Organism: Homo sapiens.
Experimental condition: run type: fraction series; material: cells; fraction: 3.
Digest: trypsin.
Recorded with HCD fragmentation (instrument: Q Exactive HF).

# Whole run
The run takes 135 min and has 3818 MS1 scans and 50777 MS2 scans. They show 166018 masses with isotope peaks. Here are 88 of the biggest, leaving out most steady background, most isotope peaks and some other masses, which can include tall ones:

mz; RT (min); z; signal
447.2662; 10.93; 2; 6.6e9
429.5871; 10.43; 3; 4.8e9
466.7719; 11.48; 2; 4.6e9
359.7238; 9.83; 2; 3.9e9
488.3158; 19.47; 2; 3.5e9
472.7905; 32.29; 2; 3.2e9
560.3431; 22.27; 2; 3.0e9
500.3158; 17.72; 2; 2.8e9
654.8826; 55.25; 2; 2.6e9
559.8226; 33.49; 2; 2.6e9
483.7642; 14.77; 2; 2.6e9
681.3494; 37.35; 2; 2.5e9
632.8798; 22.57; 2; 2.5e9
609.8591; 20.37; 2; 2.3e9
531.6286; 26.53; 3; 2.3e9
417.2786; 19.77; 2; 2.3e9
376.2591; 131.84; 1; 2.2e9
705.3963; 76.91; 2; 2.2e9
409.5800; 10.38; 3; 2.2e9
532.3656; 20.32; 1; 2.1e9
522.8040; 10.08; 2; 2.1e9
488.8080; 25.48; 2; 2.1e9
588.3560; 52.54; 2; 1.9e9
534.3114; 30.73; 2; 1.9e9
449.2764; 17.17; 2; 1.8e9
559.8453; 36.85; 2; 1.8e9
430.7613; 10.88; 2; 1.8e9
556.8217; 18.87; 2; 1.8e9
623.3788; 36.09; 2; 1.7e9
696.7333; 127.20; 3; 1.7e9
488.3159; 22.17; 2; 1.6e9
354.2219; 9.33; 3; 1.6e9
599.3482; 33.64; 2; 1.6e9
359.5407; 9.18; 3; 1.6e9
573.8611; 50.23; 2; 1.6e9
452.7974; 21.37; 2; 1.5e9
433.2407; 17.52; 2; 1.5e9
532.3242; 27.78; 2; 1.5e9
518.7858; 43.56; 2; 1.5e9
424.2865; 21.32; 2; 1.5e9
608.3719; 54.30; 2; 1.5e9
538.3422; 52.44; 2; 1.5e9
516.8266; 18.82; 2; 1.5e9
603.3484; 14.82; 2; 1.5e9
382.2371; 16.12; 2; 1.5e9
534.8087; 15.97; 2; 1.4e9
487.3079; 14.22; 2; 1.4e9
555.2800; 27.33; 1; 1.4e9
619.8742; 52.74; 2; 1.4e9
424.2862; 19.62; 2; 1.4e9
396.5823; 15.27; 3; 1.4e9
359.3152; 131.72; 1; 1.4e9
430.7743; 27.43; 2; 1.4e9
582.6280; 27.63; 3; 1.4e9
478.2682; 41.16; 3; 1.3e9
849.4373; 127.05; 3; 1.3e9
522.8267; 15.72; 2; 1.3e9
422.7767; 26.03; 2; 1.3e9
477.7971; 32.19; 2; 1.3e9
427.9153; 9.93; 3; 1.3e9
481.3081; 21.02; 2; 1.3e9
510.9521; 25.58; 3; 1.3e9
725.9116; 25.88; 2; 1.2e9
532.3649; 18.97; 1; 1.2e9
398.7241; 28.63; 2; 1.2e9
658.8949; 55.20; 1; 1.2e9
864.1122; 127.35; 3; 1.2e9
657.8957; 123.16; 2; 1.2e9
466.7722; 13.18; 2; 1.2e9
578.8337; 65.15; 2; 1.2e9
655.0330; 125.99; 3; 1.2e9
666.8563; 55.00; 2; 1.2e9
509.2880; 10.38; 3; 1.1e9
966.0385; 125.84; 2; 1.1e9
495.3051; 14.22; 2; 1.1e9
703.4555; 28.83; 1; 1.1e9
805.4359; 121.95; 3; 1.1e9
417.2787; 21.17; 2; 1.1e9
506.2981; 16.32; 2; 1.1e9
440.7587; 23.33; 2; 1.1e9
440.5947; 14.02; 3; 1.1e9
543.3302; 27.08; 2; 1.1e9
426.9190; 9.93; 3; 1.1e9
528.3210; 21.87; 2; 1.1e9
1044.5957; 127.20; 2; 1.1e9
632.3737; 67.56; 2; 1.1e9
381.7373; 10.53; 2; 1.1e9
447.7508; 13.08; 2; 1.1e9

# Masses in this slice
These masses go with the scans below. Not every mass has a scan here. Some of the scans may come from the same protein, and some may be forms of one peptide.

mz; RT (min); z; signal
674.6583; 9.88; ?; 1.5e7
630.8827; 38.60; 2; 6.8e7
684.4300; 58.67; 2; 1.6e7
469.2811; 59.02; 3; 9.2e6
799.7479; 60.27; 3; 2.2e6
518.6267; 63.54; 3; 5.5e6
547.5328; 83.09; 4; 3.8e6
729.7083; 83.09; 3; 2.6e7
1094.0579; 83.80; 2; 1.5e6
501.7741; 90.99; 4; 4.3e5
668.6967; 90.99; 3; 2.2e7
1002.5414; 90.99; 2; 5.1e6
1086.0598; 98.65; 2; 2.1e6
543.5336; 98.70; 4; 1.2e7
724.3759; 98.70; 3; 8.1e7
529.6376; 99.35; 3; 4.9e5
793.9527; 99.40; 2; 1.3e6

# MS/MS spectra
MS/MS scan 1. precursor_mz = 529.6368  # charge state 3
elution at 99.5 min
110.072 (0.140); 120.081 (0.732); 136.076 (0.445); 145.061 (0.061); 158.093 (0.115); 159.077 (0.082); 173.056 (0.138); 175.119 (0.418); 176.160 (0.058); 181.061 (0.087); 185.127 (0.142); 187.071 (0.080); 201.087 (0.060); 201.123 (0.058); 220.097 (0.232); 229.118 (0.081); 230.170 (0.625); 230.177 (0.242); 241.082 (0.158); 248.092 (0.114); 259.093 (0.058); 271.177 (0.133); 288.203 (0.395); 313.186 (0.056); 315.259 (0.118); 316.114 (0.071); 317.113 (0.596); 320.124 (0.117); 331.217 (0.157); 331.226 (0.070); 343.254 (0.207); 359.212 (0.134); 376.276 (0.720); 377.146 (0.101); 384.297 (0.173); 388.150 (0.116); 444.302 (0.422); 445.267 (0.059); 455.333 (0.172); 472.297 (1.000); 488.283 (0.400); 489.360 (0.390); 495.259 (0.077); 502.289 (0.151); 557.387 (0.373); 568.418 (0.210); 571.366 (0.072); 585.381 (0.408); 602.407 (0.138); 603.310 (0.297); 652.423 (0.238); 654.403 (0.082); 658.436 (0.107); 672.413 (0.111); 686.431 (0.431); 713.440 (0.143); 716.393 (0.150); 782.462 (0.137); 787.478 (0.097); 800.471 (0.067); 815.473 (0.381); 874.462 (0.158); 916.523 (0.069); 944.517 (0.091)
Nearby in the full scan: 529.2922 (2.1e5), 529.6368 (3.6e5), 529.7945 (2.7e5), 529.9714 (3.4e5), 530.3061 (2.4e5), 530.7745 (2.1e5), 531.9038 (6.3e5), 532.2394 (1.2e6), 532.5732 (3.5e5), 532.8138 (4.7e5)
First choice: (+229.16)-LELQSALDAEIR
Probability: 0.99
Lower-ranked matches: none found
From: Serine/threonine-protein kinase MRCK alpha (CDC42BPA, Q5VT25)
Marked peaks:
mz,ion
158.093,y1-NH3
175.119,y1
230.170,intact tag
271.177,y2-NH3
288.203,y2
315.259,a1
316.114,internal DAE
343.254,b1
444.302,a2
472.297,b2
488.283,y4
557.387,a3
585.381,b3
603.310,y5
713.440,b4
716.393,y6
782.462,b5-H2O
800.471,b5
874.462,y8

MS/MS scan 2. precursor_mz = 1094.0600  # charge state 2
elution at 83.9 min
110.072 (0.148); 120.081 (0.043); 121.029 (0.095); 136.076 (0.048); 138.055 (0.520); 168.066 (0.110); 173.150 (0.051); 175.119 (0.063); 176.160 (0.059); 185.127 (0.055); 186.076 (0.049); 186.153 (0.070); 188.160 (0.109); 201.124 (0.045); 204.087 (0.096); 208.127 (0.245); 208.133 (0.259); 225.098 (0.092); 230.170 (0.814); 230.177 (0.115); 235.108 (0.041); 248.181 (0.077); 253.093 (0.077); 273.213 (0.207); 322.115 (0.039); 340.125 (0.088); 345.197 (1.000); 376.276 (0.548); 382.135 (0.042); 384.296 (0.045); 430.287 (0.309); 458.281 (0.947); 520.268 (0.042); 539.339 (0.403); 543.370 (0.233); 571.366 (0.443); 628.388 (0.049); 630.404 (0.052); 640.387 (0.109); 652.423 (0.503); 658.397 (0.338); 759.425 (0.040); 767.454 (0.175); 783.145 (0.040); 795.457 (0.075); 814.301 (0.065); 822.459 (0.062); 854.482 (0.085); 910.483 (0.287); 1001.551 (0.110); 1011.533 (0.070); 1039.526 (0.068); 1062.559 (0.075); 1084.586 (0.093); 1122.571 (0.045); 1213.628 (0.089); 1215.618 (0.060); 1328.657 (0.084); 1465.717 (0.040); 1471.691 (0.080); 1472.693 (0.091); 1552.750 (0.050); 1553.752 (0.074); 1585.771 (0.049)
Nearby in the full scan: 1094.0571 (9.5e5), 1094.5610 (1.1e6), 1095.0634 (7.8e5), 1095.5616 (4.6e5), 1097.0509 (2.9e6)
First choice: (+229.16)-DLISHDEM(+15.99)FSDIYK(+229.16)
Probability: 0.99
Lower-ranked matches: none found
From: Translationally-controlled tumor protein (TPT1, P13693)
Marked peaks:
mz,ion
110.072,immonium H
120.081,immonium F
136.076,immonium Y
201.124,internal IS
225.098,internal SH
230.170,intact tag
235.108,internal FS
253.093,internal HD
322.115,internal SHD-H2O
340.125,internal SHD
345.197,b1
376.276,y1
382.135,internal HDE
430.287,a2
458.281,b2
520.268,b7 2+
539.339,y2
543.370,a3
571.366,b3
630.404,a4
640.387,b4-H2O
652.423,y3
658.397,b4
767.454,y4
795.457,b5
854.482,y5
910.483,b6
1001.551,y6
1011.533,a7
1039.526,b7
1084.586,y7-CH4SO
1213.628,y8-CH4SO
1328.657,y9-CH4SO
1465.717,y10-CH4SO
1471.691,b11-CH4SO
1472.693,b11-CH4SO 13C
1552.750,y11-CH4SO
1553.752,y11-CH4SO 13C

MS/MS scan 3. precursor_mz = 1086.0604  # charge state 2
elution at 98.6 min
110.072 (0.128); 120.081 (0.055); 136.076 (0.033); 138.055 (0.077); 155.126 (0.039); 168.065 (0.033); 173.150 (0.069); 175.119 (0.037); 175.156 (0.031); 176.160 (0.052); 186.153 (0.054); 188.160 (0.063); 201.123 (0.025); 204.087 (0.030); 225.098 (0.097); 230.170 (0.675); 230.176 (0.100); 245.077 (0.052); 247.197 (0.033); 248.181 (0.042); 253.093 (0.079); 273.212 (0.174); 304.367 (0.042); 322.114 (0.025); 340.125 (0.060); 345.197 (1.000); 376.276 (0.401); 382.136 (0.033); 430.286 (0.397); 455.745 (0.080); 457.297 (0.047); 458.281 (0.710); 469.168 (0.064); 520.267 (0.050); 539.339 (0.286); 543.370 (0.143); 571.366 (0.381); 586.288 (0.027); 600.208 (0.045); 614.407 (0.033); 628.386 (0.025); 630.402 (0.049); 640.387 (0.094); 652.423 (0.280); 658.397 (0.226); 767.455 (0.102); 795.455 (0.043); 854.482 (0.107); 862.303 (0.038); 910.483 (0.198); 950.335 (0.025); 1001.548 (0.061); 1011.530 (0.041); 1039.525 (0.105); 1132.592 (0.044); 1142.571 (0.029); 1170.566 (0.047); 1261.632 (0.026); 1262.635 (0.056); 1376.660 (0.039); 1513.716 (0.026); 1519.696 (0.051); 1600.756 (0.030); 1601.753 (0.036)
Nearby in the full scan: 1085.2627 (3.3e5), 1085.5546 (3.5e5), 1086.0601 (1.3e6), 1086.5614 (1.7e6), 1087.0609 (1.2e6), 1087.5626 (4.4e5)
Compared with scan 2, the neutral mass is about 16.00 Da lighter. The peaks in common include scan 2's b7, b7 2+, y1, y2, y3, y4, y5 and y6.
First choice: (+229.16)-DLISHDEMFSDIYK(+229.16)
Probability: 0.99
Lower-ranked matches: none found
From: Translationally-controlled tumor protein (TPT1, P13693)
Marked peaks:
mz,ion
110.072,immonium H
120.081,immonium F
136.076,immonium Y
201.123,internal IS
225.098,internal SH
230.170,intact tag
245.077,internal DE
253.093,internal HD
322.114,internal SHD-H2O
340.125,internal SHD
345.197,b1
376.276,y1
382.136,internal HDE
430.286,a2
458.281,b2
469.168,internal SHDE
520.267,b7 2+
539.339,y2
543.370,a3
571.366,b3
630.402,a4
640.387,b4-H2O
652.423,y3
658.397,b4
767.455,y4
795.455,b5
854.482,y5
910.483,b6
1001.548,y6
1011.530,a7
1039.525,b7
1132.592,y7
1142.571,a8
1170.566,b8
1261.632,y8
1376.660,y9
1513.716,y10
1519.696,b11
1600.756,y11
1601.753,y11 13C

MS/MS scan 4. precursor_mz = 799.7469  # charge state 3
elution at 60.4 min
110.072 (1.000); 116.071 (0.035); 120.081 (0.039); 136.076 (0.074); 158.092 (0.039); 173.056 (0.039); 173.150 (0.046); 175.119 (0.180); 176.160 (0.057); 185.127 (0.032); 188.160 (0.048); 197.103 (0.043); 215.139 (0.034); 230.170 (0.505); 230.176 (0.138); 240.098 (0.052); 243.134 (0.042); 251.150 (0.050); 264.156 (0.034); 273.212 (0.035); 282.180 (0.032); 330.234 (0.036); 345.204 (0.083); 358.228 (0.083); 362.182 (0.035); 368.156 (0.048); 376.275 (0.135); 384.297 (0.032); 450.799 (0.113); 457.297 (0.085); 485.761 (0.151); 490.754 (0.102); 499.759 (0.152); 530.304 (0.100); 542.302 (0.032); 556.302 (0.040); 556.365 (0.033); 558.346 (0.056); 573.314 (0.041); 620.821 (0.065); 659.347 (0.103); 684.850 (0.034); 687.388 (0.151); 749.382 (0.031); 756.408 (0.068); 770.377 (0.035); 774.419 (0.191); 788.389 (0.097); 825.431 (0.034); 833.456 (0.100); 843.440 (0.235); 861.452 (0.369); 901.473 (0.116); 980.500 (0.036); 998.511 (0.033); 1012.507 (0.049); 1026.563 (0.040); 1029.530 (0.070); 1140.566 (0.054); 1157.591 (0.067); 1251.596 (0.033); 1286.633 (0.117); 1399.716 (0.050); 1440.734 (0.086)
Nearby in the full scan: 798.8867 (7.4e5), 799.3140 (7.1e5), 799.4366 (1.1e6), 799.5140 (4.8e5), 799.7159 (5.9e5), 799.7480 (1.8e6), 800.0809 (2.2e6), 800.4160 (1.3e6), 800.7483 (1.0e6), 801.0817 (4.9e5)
First choice: (+229.16)-QVTESSHLEQQLEEANAVR
Probability: 0.99
Lower-ranked matches: none found
From: Serine/threonine-protein kinase MRCK alpha (CDC42BPA, Q5VT25)
Marked peaks:
mz,ion
110.072,immonium H
158.092,y1-NH3
175.119,y1
215.139,internal LE-CO
230.170,intact tag
243.134,internal LE
251.150,internal HL
330.234,a1
358.228,b1
457.297,b2
490.754,b7-H2O 2+
499.759,b7 2+
530.304,y5
556.302,b8 2+
558.346,b3
620.821,b9 2+
659.347,y6
684.850,b10 2+
687.388,b4
756.408,b5-H2O
770.377,y7-H2O
774.419,b5
788.389,y7
833.456,a6
843.440,b6-H2O
861.452,b6
901.473,y8
980.500,b7-H2O
998.511,b7
1012.507,y9-NH3
1029.530,y9
1140.566,y10-NH3
1157.591,y10
1286.633,y11
1399.716,y12

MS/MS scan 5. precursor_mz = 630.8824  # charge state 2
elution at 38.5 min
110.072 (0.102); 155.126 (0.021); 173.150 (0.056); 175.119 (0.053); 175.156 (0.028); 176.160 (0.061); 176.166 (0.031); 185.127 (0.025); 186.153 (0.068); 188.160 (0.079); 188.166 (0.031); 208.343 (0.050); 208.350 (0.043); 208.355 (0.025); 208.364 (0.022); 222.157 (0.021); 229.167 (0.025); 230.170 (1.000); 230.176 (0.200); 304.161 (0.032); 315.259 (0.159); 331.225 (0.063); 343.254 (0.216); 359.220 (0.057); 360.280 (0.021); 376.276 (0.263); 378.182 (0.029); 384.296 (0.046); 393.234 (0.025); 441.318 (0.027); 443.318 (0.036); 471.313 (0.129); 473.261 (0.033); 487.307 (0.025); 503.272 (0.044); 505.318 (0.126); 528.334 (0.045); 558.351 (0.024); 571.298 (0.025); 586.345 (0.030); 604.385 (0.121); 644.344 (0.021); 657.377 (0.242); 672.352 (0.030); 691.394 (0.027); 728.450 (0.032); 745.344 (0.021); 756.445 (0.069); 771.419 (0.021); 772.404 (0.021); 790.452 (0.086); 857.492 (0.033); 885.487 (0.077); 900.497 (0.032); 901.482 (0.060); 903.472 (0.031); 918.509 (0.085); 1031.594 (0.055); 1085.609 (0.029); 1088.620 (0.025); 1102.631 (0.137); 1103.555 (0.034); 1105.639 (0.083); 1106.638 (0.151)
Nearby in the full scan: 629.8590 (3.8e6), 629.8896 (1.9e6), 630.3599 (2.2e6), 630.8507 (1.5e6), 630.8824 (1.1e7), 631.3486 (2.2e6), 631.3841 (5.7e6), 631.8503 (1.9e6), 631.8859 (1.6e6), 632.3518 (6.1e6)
First choice: (+229.16)-LQGEVEK(+229.16)
Probability: 0.99
Lower-ranked matches: none found
From: Prefoldin subunit 6 (PFDN6, O15212)
Marked peaks:
mz,ion
230.170,intact tag
315.259,a1
343.254,b1
376.276,y1
443.318,a2
471.313,b2
487.307,y2-H2O
505.318,y2
528.334,b3
604.385,y3
657.377,b4
728.450,a5
756.445,b5
790.452,y5
857.492,a6
885.487,b6
900.497,y6-H2O
901.482,y6-NH3
918.509,y6

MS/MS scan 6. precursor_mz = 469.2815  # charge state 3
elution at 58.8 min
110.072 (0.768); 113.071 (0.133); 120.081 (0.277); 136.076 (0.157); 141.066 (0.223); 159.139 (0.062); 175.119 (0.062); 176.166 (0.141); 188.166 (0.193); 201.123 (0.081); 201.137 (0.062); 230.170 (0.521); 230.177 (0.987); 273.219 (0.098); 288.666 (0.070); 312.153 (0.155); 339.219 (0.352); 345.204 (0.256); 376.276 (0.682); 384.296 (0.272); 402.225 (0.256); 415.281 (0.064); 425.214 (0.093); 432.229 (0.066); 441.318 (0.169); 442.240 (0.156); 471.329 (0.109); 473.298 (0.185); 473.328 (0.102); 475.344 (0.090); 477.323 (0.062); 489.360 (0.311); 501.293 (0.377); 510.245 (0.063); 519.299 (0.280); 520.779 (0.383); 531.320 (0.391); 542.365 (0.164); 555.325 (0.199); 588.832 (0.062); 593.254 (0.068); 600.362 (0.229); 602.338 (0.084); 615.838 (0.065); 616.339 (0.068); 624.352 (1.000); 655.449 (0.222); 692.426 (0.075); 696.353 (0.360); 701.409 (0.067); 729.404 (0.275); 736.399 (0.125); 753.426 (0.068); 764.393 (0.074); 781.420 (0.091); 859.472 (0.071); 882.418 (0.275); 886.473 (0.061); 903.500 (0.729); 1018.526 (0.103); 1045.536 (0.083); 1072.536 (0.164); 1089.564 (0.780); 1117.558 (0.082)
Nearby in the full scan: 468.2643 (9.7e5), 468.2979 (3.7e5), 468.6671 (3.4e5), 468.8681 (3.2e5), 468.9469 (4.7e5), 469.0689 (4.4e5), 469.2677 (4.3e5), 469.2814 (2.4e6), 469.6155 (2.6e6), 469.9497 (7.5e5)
First choice: not identified

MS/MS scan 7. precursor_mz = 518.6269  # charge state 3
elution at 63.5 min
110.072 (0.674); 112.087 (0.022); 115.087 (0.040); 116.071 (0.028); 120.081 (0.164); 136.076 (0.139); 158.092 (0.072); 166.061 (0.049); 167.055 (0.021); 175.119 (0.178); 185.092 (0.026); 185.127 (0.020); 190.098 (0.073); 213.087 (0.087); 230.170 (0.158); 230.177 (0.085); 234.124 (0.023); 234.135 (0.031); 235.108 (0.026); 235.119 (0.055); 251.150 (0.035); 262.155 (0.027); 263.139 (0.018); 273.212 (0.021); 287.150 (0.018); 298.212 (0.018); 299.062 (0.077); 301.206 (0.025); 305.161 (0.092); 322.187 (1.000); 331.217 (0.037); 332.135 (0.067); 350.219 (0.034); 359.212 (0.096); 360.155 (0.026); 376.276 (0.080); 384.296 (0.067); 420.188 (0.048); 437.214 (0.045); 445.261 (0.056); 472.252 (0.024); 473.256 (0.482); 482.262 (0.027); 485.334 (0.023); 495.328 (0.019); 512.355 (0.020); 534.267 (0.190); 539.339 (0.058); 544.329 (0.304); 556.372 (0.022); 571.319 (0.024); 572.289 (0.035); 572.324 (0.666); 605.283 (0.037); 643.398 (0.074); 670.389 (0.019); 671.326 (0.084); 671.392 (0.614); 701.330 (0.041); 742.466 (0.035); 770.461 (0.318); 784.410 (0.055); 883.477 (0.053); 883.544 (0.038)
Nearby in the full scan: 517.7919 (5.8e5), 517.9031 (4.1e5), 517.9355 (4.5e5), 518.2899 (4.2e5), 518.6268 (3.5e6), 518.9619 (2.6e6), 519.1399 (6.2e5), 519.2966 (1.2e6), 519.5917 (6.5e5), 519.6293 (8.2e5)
First choice: (+229.16)-ENVVVIHPDFR
Probability: 0.99
Lower-ranked matches: none found
From: von Willebrand factor A domain-containing protein 8 (VWA8, A3KMH1)
Marked peaks:
mz,ion
110.072,immonium H
112.087,immonium R-NH3
120.081,immonium F
158.092,y1-NH3
175.119,y1
185.092,internal PD-CO
213.087,internal PD
230.170,intact tag
235.119,internal HP
251.150,internal IH
298.212,internal VVV
305.161,y2-NH3
322.187,y2
331.217,a1
350.219,internal VIH
359.212,b1
360.155,internal PDF
420.188,y3-NH3
437.214,y3
445.261,a2
473.256,b2
534.267,y4
544.329,a3
572.324,b3
643.398,a4
671.326,y5
671.392,b4
742.466,a5
770.461,b5
784.410,y6
883.477,y7
883.544,b6

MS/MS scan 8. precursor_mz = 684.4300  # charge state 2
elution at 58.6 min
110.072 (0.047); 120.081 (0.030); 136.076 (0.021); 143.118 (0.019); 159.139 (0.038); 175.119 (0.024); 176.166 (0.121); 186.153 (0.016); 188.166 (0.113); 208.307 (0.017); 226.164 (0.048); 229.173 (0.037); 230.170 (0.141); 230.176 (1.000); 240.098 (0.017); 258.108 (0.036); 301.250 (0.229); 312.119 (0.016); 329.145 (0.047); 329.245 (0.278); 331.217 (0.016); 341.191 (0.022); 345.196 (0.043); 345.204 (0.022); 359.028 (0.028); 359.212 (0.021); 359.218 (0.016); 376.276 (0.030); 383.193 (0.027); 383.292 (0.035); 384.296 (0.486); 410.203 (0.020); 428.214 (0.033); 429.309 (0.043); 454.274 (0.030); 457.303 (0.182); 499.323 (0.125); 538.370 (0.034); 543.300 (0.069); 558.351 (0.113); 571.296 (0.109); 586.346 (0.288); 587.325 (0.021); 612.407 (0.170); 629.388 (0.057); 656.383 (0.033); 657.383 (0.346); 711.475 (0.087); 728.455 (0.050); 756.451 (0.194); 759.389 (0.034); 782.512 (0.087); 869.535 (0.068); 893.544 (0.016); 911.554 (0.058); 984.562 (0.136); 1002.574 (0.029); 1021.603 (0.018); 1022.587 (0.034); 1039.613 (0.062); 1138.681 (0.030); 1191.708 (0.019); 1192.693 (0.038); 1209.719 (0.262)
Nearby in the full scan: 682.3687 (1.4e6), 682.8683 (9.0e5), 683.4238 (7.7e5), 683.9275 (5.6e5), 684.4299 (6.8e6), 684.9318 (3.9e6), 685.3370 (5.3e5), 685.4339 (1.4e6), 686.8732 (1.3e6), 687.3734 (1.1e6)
First choice: (+229.16)-VQEHIK(+229.16)R
Probability: 0.35
Lower-ranked matches: none found
From: TPR and ankyrin repeat-containing protein 1 (TRANK1, O15050), if the peptide is right
Marked peaks:
mz,ion
110.072,immonium H
175.119,y1
230.170,intact tag
329.245,b1
429.309,a2
457.303,b2
558.351,a3
586.346,b3
782.512,y4
893.544,y5-H2O
911.554,y5
1021.603,y6-H2O
1022.587,y6-NH3
1039.613,y6

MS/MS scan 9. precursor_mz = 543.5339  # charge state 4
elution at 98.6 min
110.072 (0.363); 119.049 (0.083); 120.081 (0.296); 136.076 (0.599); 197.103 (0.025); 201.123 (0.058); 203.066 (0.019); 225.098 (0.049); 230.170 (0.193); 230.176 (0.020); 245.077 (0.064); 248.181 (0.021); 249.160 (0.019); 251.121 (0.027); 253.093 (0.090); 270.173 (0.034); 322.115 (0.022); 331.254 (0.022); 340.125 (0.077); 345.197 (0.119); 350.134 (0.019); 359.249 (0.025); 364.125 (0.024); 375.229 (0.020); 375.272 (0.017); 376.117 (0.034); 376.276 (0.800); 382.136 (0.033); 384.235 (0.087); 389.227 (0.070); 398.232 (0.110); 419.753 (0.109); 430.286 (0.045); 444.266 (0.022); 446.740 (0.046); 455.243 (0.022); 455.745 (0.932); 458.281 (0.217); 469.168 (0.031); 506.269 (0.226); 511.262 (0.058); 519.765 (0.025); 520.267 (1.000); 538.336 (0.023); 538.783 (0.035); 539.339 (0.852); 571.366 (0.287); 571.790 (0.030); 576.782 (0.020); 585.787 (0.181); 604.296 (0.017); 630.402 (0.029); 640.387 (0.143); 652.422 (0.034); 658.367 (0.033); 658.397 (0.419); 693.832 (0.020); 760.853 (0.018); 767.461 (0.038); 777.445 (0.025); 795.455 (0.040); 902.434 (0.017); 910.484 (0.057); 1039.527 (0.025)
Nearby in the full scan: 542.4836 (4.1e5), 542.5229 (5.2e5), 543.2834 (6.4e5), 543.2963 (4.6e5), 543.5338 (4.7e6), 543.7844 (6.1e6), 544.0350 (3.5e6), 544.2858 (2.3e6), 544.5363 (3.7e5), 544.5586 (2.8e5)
The same neutral mass as scan 3, in a different charge state and at about the same time. Recurring here: that scan's b4, b5, b6, b7, b7 2+, y1, y2 and y3.
First choice: (+229.16)-DLISHDEMFSDIYK(+229.16)
Probability: 0.99
Lower-ranked matches: none found
From: Translationally-controlled tumor protein (TPT1, P13693)
Marked peaks:
mz,ion
110.072,immonium H
120.081,immonium F
136.076,immonium Y
197.103,internal SH-CO
201.123,internal IS
203.066,internal SD
225.098,internal SH
230.170,intact tag
245.077,internal DE
253.093,internal HD
270.173,y2 2+
322.115,internal SHD-H2O
340.125,internal SHD
345.197,b1
350.134,internal FSD
359.249,y1-NH3
364.125,internal HDE-H2O
376.117,internal DEM
376.276,y1
382.136,internal HDE
389.227,b5-H2O 2+
398.232,b5 2+
430.286,a2
446.740,b6-H2O 2+
455.745,b6 2+
458.281,b2
469.168,internal SHDE
511.262,b7-H2O 2+
520.267,b7 2+
539.339,y2
571.366,b3
576.782,b8-H2O 2+
585.787,b8 2+
630.402,a4
640.387,b4-H2O
652.422,y3
658.397,b4
693.832,b10-H2O 2+
767.461,a5
777.445,b5-H2O
795.455,b5
910.484,b6
1039.527,b7

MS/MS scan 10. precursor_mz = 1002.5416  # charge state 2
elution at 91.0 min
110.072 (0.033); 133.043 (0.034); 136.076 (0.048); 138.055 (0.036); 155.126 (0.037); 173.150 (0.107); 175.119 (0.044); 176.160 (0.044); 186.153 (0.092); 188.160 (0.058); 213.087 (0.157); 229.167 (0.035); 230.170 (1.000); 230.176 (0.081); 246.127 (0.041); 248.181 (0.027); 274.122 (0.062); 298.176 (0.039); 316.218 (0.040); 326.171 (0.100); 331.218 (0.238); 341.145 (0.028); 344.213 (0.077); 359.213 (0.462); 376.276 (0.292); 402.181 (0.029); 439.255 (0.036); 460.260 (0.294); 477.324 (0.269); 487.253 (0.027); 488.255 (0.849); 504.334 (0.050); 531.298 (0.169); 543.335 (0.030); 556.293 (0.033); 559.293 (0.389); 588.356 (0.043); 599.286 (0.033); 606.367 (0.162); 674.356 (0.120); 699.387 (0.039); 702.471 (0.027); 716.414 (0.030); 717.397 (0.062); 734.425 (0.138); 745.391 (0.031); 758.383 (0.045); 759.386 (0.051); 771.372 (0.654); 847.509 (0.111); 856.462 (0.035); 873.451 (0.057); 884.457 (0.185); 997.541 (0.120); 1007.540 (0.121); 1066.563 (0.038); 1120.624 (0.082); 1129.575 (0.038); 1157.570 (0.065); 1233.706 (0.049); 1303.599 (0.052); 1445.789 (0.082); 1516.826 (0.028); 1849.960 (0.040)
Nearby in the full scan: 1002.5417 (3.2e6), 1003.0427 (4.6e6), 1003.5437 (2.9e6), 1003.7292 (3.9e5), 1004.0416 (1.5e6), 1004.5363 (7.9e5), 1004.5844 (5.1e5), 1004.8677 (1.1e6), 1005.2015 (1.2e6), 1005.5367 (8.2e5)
First choice: (+229.16)-EEAPDILC(+57.02)LQETK(+229.16)
Probability: 0.99
Lower-ranked matches: none found
From: DNA repair nuclease/redox regulator APEX1 (APEX1, P27695)
Marked peaks:
mz,ion
133.043,immonium C(cam)
213.087,internal PD
230.170,intact tag
246.127,internal LC(+57.02)-CO
274.122,internal LC(+57.02)
326.171,internal PDI
331.218,a1
359.213,b1
376.276,y1
402.181,internal C(+57.02)LQ
439.255,internal PDIL
460.260,a2
477.324,y2
488.255,b2
531.298,a3
559.293,b3
588.356,y3-H2O
599.286,internal PDILC(+57.02)
606.367,y3
716.414,y4-H2O
717.397,y4-NH3
734.425,y4
771.372,b5
847.509,y5
856.462,a6
884.457,b6
997.541,b7
1007.540,y6
1120.624,y7
1129.575,a8
1157.570,b8
1233.706,y8
1445.789,y10
1516.826,y11

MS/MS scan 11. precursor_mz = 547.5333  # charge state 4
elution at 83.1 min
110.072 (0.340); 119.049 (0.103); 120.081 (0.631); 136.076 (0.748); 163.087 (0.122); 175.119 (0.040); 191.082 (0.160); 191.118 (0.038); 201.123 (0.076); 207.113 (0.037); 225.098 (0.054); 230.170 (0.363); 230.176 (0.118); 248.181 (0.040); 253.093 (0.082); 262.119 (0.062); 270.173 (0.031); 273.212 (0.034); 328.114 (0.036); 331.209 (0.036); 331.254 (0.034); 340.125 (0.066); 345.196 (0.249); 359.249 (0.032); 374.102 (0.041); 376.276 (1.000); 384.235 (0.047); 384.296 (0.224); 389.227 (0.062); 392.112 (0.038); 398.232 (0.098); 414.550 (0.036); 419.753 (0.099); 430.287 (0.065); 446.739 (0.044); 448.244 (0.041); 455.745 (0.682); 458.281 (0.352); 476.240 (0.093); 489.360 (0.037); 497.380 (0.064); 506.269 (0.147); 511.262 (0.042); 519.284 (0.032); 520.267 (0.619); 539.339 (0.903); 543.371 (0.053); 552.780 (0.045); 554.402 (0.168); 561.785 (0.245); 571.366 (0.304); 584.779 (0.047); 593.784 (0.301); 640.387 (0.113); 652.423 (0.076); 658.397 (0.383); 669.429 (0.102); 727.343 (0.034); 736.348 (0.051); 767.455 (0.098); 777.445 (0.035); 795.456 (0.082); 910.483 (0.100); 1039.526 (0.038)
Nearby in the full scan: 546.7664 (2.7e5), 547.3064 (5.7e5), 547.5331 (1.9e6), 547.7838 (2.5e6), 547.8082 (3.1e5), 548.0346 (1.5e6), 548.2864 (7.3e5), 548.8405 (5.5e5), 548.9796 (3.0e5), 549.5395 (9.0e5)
Same neutral mass as scan 2, in a different charge state. Shared peaks include scan 2's b5, b6, b7, b7 2+, y1, y2, y3 and y4.
First choice: (+229.16)-DLISHDEM(+15.99)FSDIYK(+229.16)
Probability: 0.99
Lower-ranked matches: none found
From: Translationally-controlled tumor protein (TPT1, P13693)
Marked peaks:
mz,ion
110.072,immonium H
120.081,immonium F
136.076,immonium Y
201.123,internal IS
225.098,internal SH
230.170,intact tag
253.093,internal HD
270.173,y2 2+
340.125,internal SHD
345.196,b1
359.249,y1-NH3
374.102,internal DEM(+15.99)-H2O
376.276,y1
389.227,b5-H2O 2+
392.112,internal DEM(+15.99)
398.232,b5 2+
430.287,a2
446.739,b6-H2O 2+
455.745,b6 2+
458.281,b2
511.262,b7-H2O 2+
520.267,b7 2+
539.339,y2
543.371,a3
571.366,b3
584.779,b8-H2O 2+
593.784,b8 2+
640.387,b4-H2O
652.423,y3
658.397,b4
767.455,y4
777.445,b5-H2O
795.456,b5
910.483,b6
1039.526,b7

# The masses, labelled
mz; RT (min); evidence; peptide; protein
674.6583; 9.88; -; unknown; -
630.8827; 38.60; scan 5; (+229.16)-LQGEVEK(+229.16); PFDN6
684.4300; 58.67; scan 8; (+229.16)-VQEHIK(+229.16)R (only a guess); TRANK1, if the peptide is right
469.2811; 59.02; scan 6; unknown; -
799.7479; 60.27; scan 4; (+229.16)-QVTESSHLEQQLEEANAVR; CDC42BPA
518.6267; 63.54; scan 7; (+229.16)-ENVVVIHPDFR; VWA8
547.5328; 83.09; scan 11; (+229.16)-DLISHDEM(+15.99)FSDIYK(+229.16); TPT1
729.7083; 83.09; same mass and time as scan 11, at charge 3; (+229.16)-DLISHDEM(+15.99)FSDIYK(+229.16); TPT1
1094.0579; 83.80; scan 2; (+229.16)-DLISHDEM(+15.99)FSDIYK(+229.16); TPT1
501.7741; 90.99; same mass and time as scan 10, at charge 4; (+229.16)-EEAPDILC(+57.02)LQETK(+229.16); APEX1
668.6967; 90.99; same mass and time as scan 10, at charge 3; (+229.16)-EEAPDILC(+57.02)LQETK(+229.16); APEX1
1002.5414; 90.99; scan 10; (+229.16)-EEAPDILC(+57.02)LQETK(+229.16); APEX1
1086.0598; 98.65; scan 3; (+229.16)-DLISHDEMFSDIYK(+229.16); TPT1
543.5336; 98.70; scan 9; (+229.16)-DLISHDEMFSDIYK(+229.16); TPT1
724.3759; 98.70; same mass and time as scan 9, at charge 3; (+229.16)-DLISHDEMFSDIYK(+229.16); TPT1
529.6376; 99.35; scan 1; (+229.16)-LELQSALDAEIR; CDC42BPA
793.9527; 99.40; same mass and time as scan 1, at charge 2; (+229.16)-LELQSALDAEIR; CDC42BPA

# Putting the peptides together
- Scans 1 and 4: 2 peptides of Serine/threonine-protein kinase MRCK alpha (CDC42BPA, Q5VT25). These scans cover residues 502-520 and 880-891 of its 1732 residues.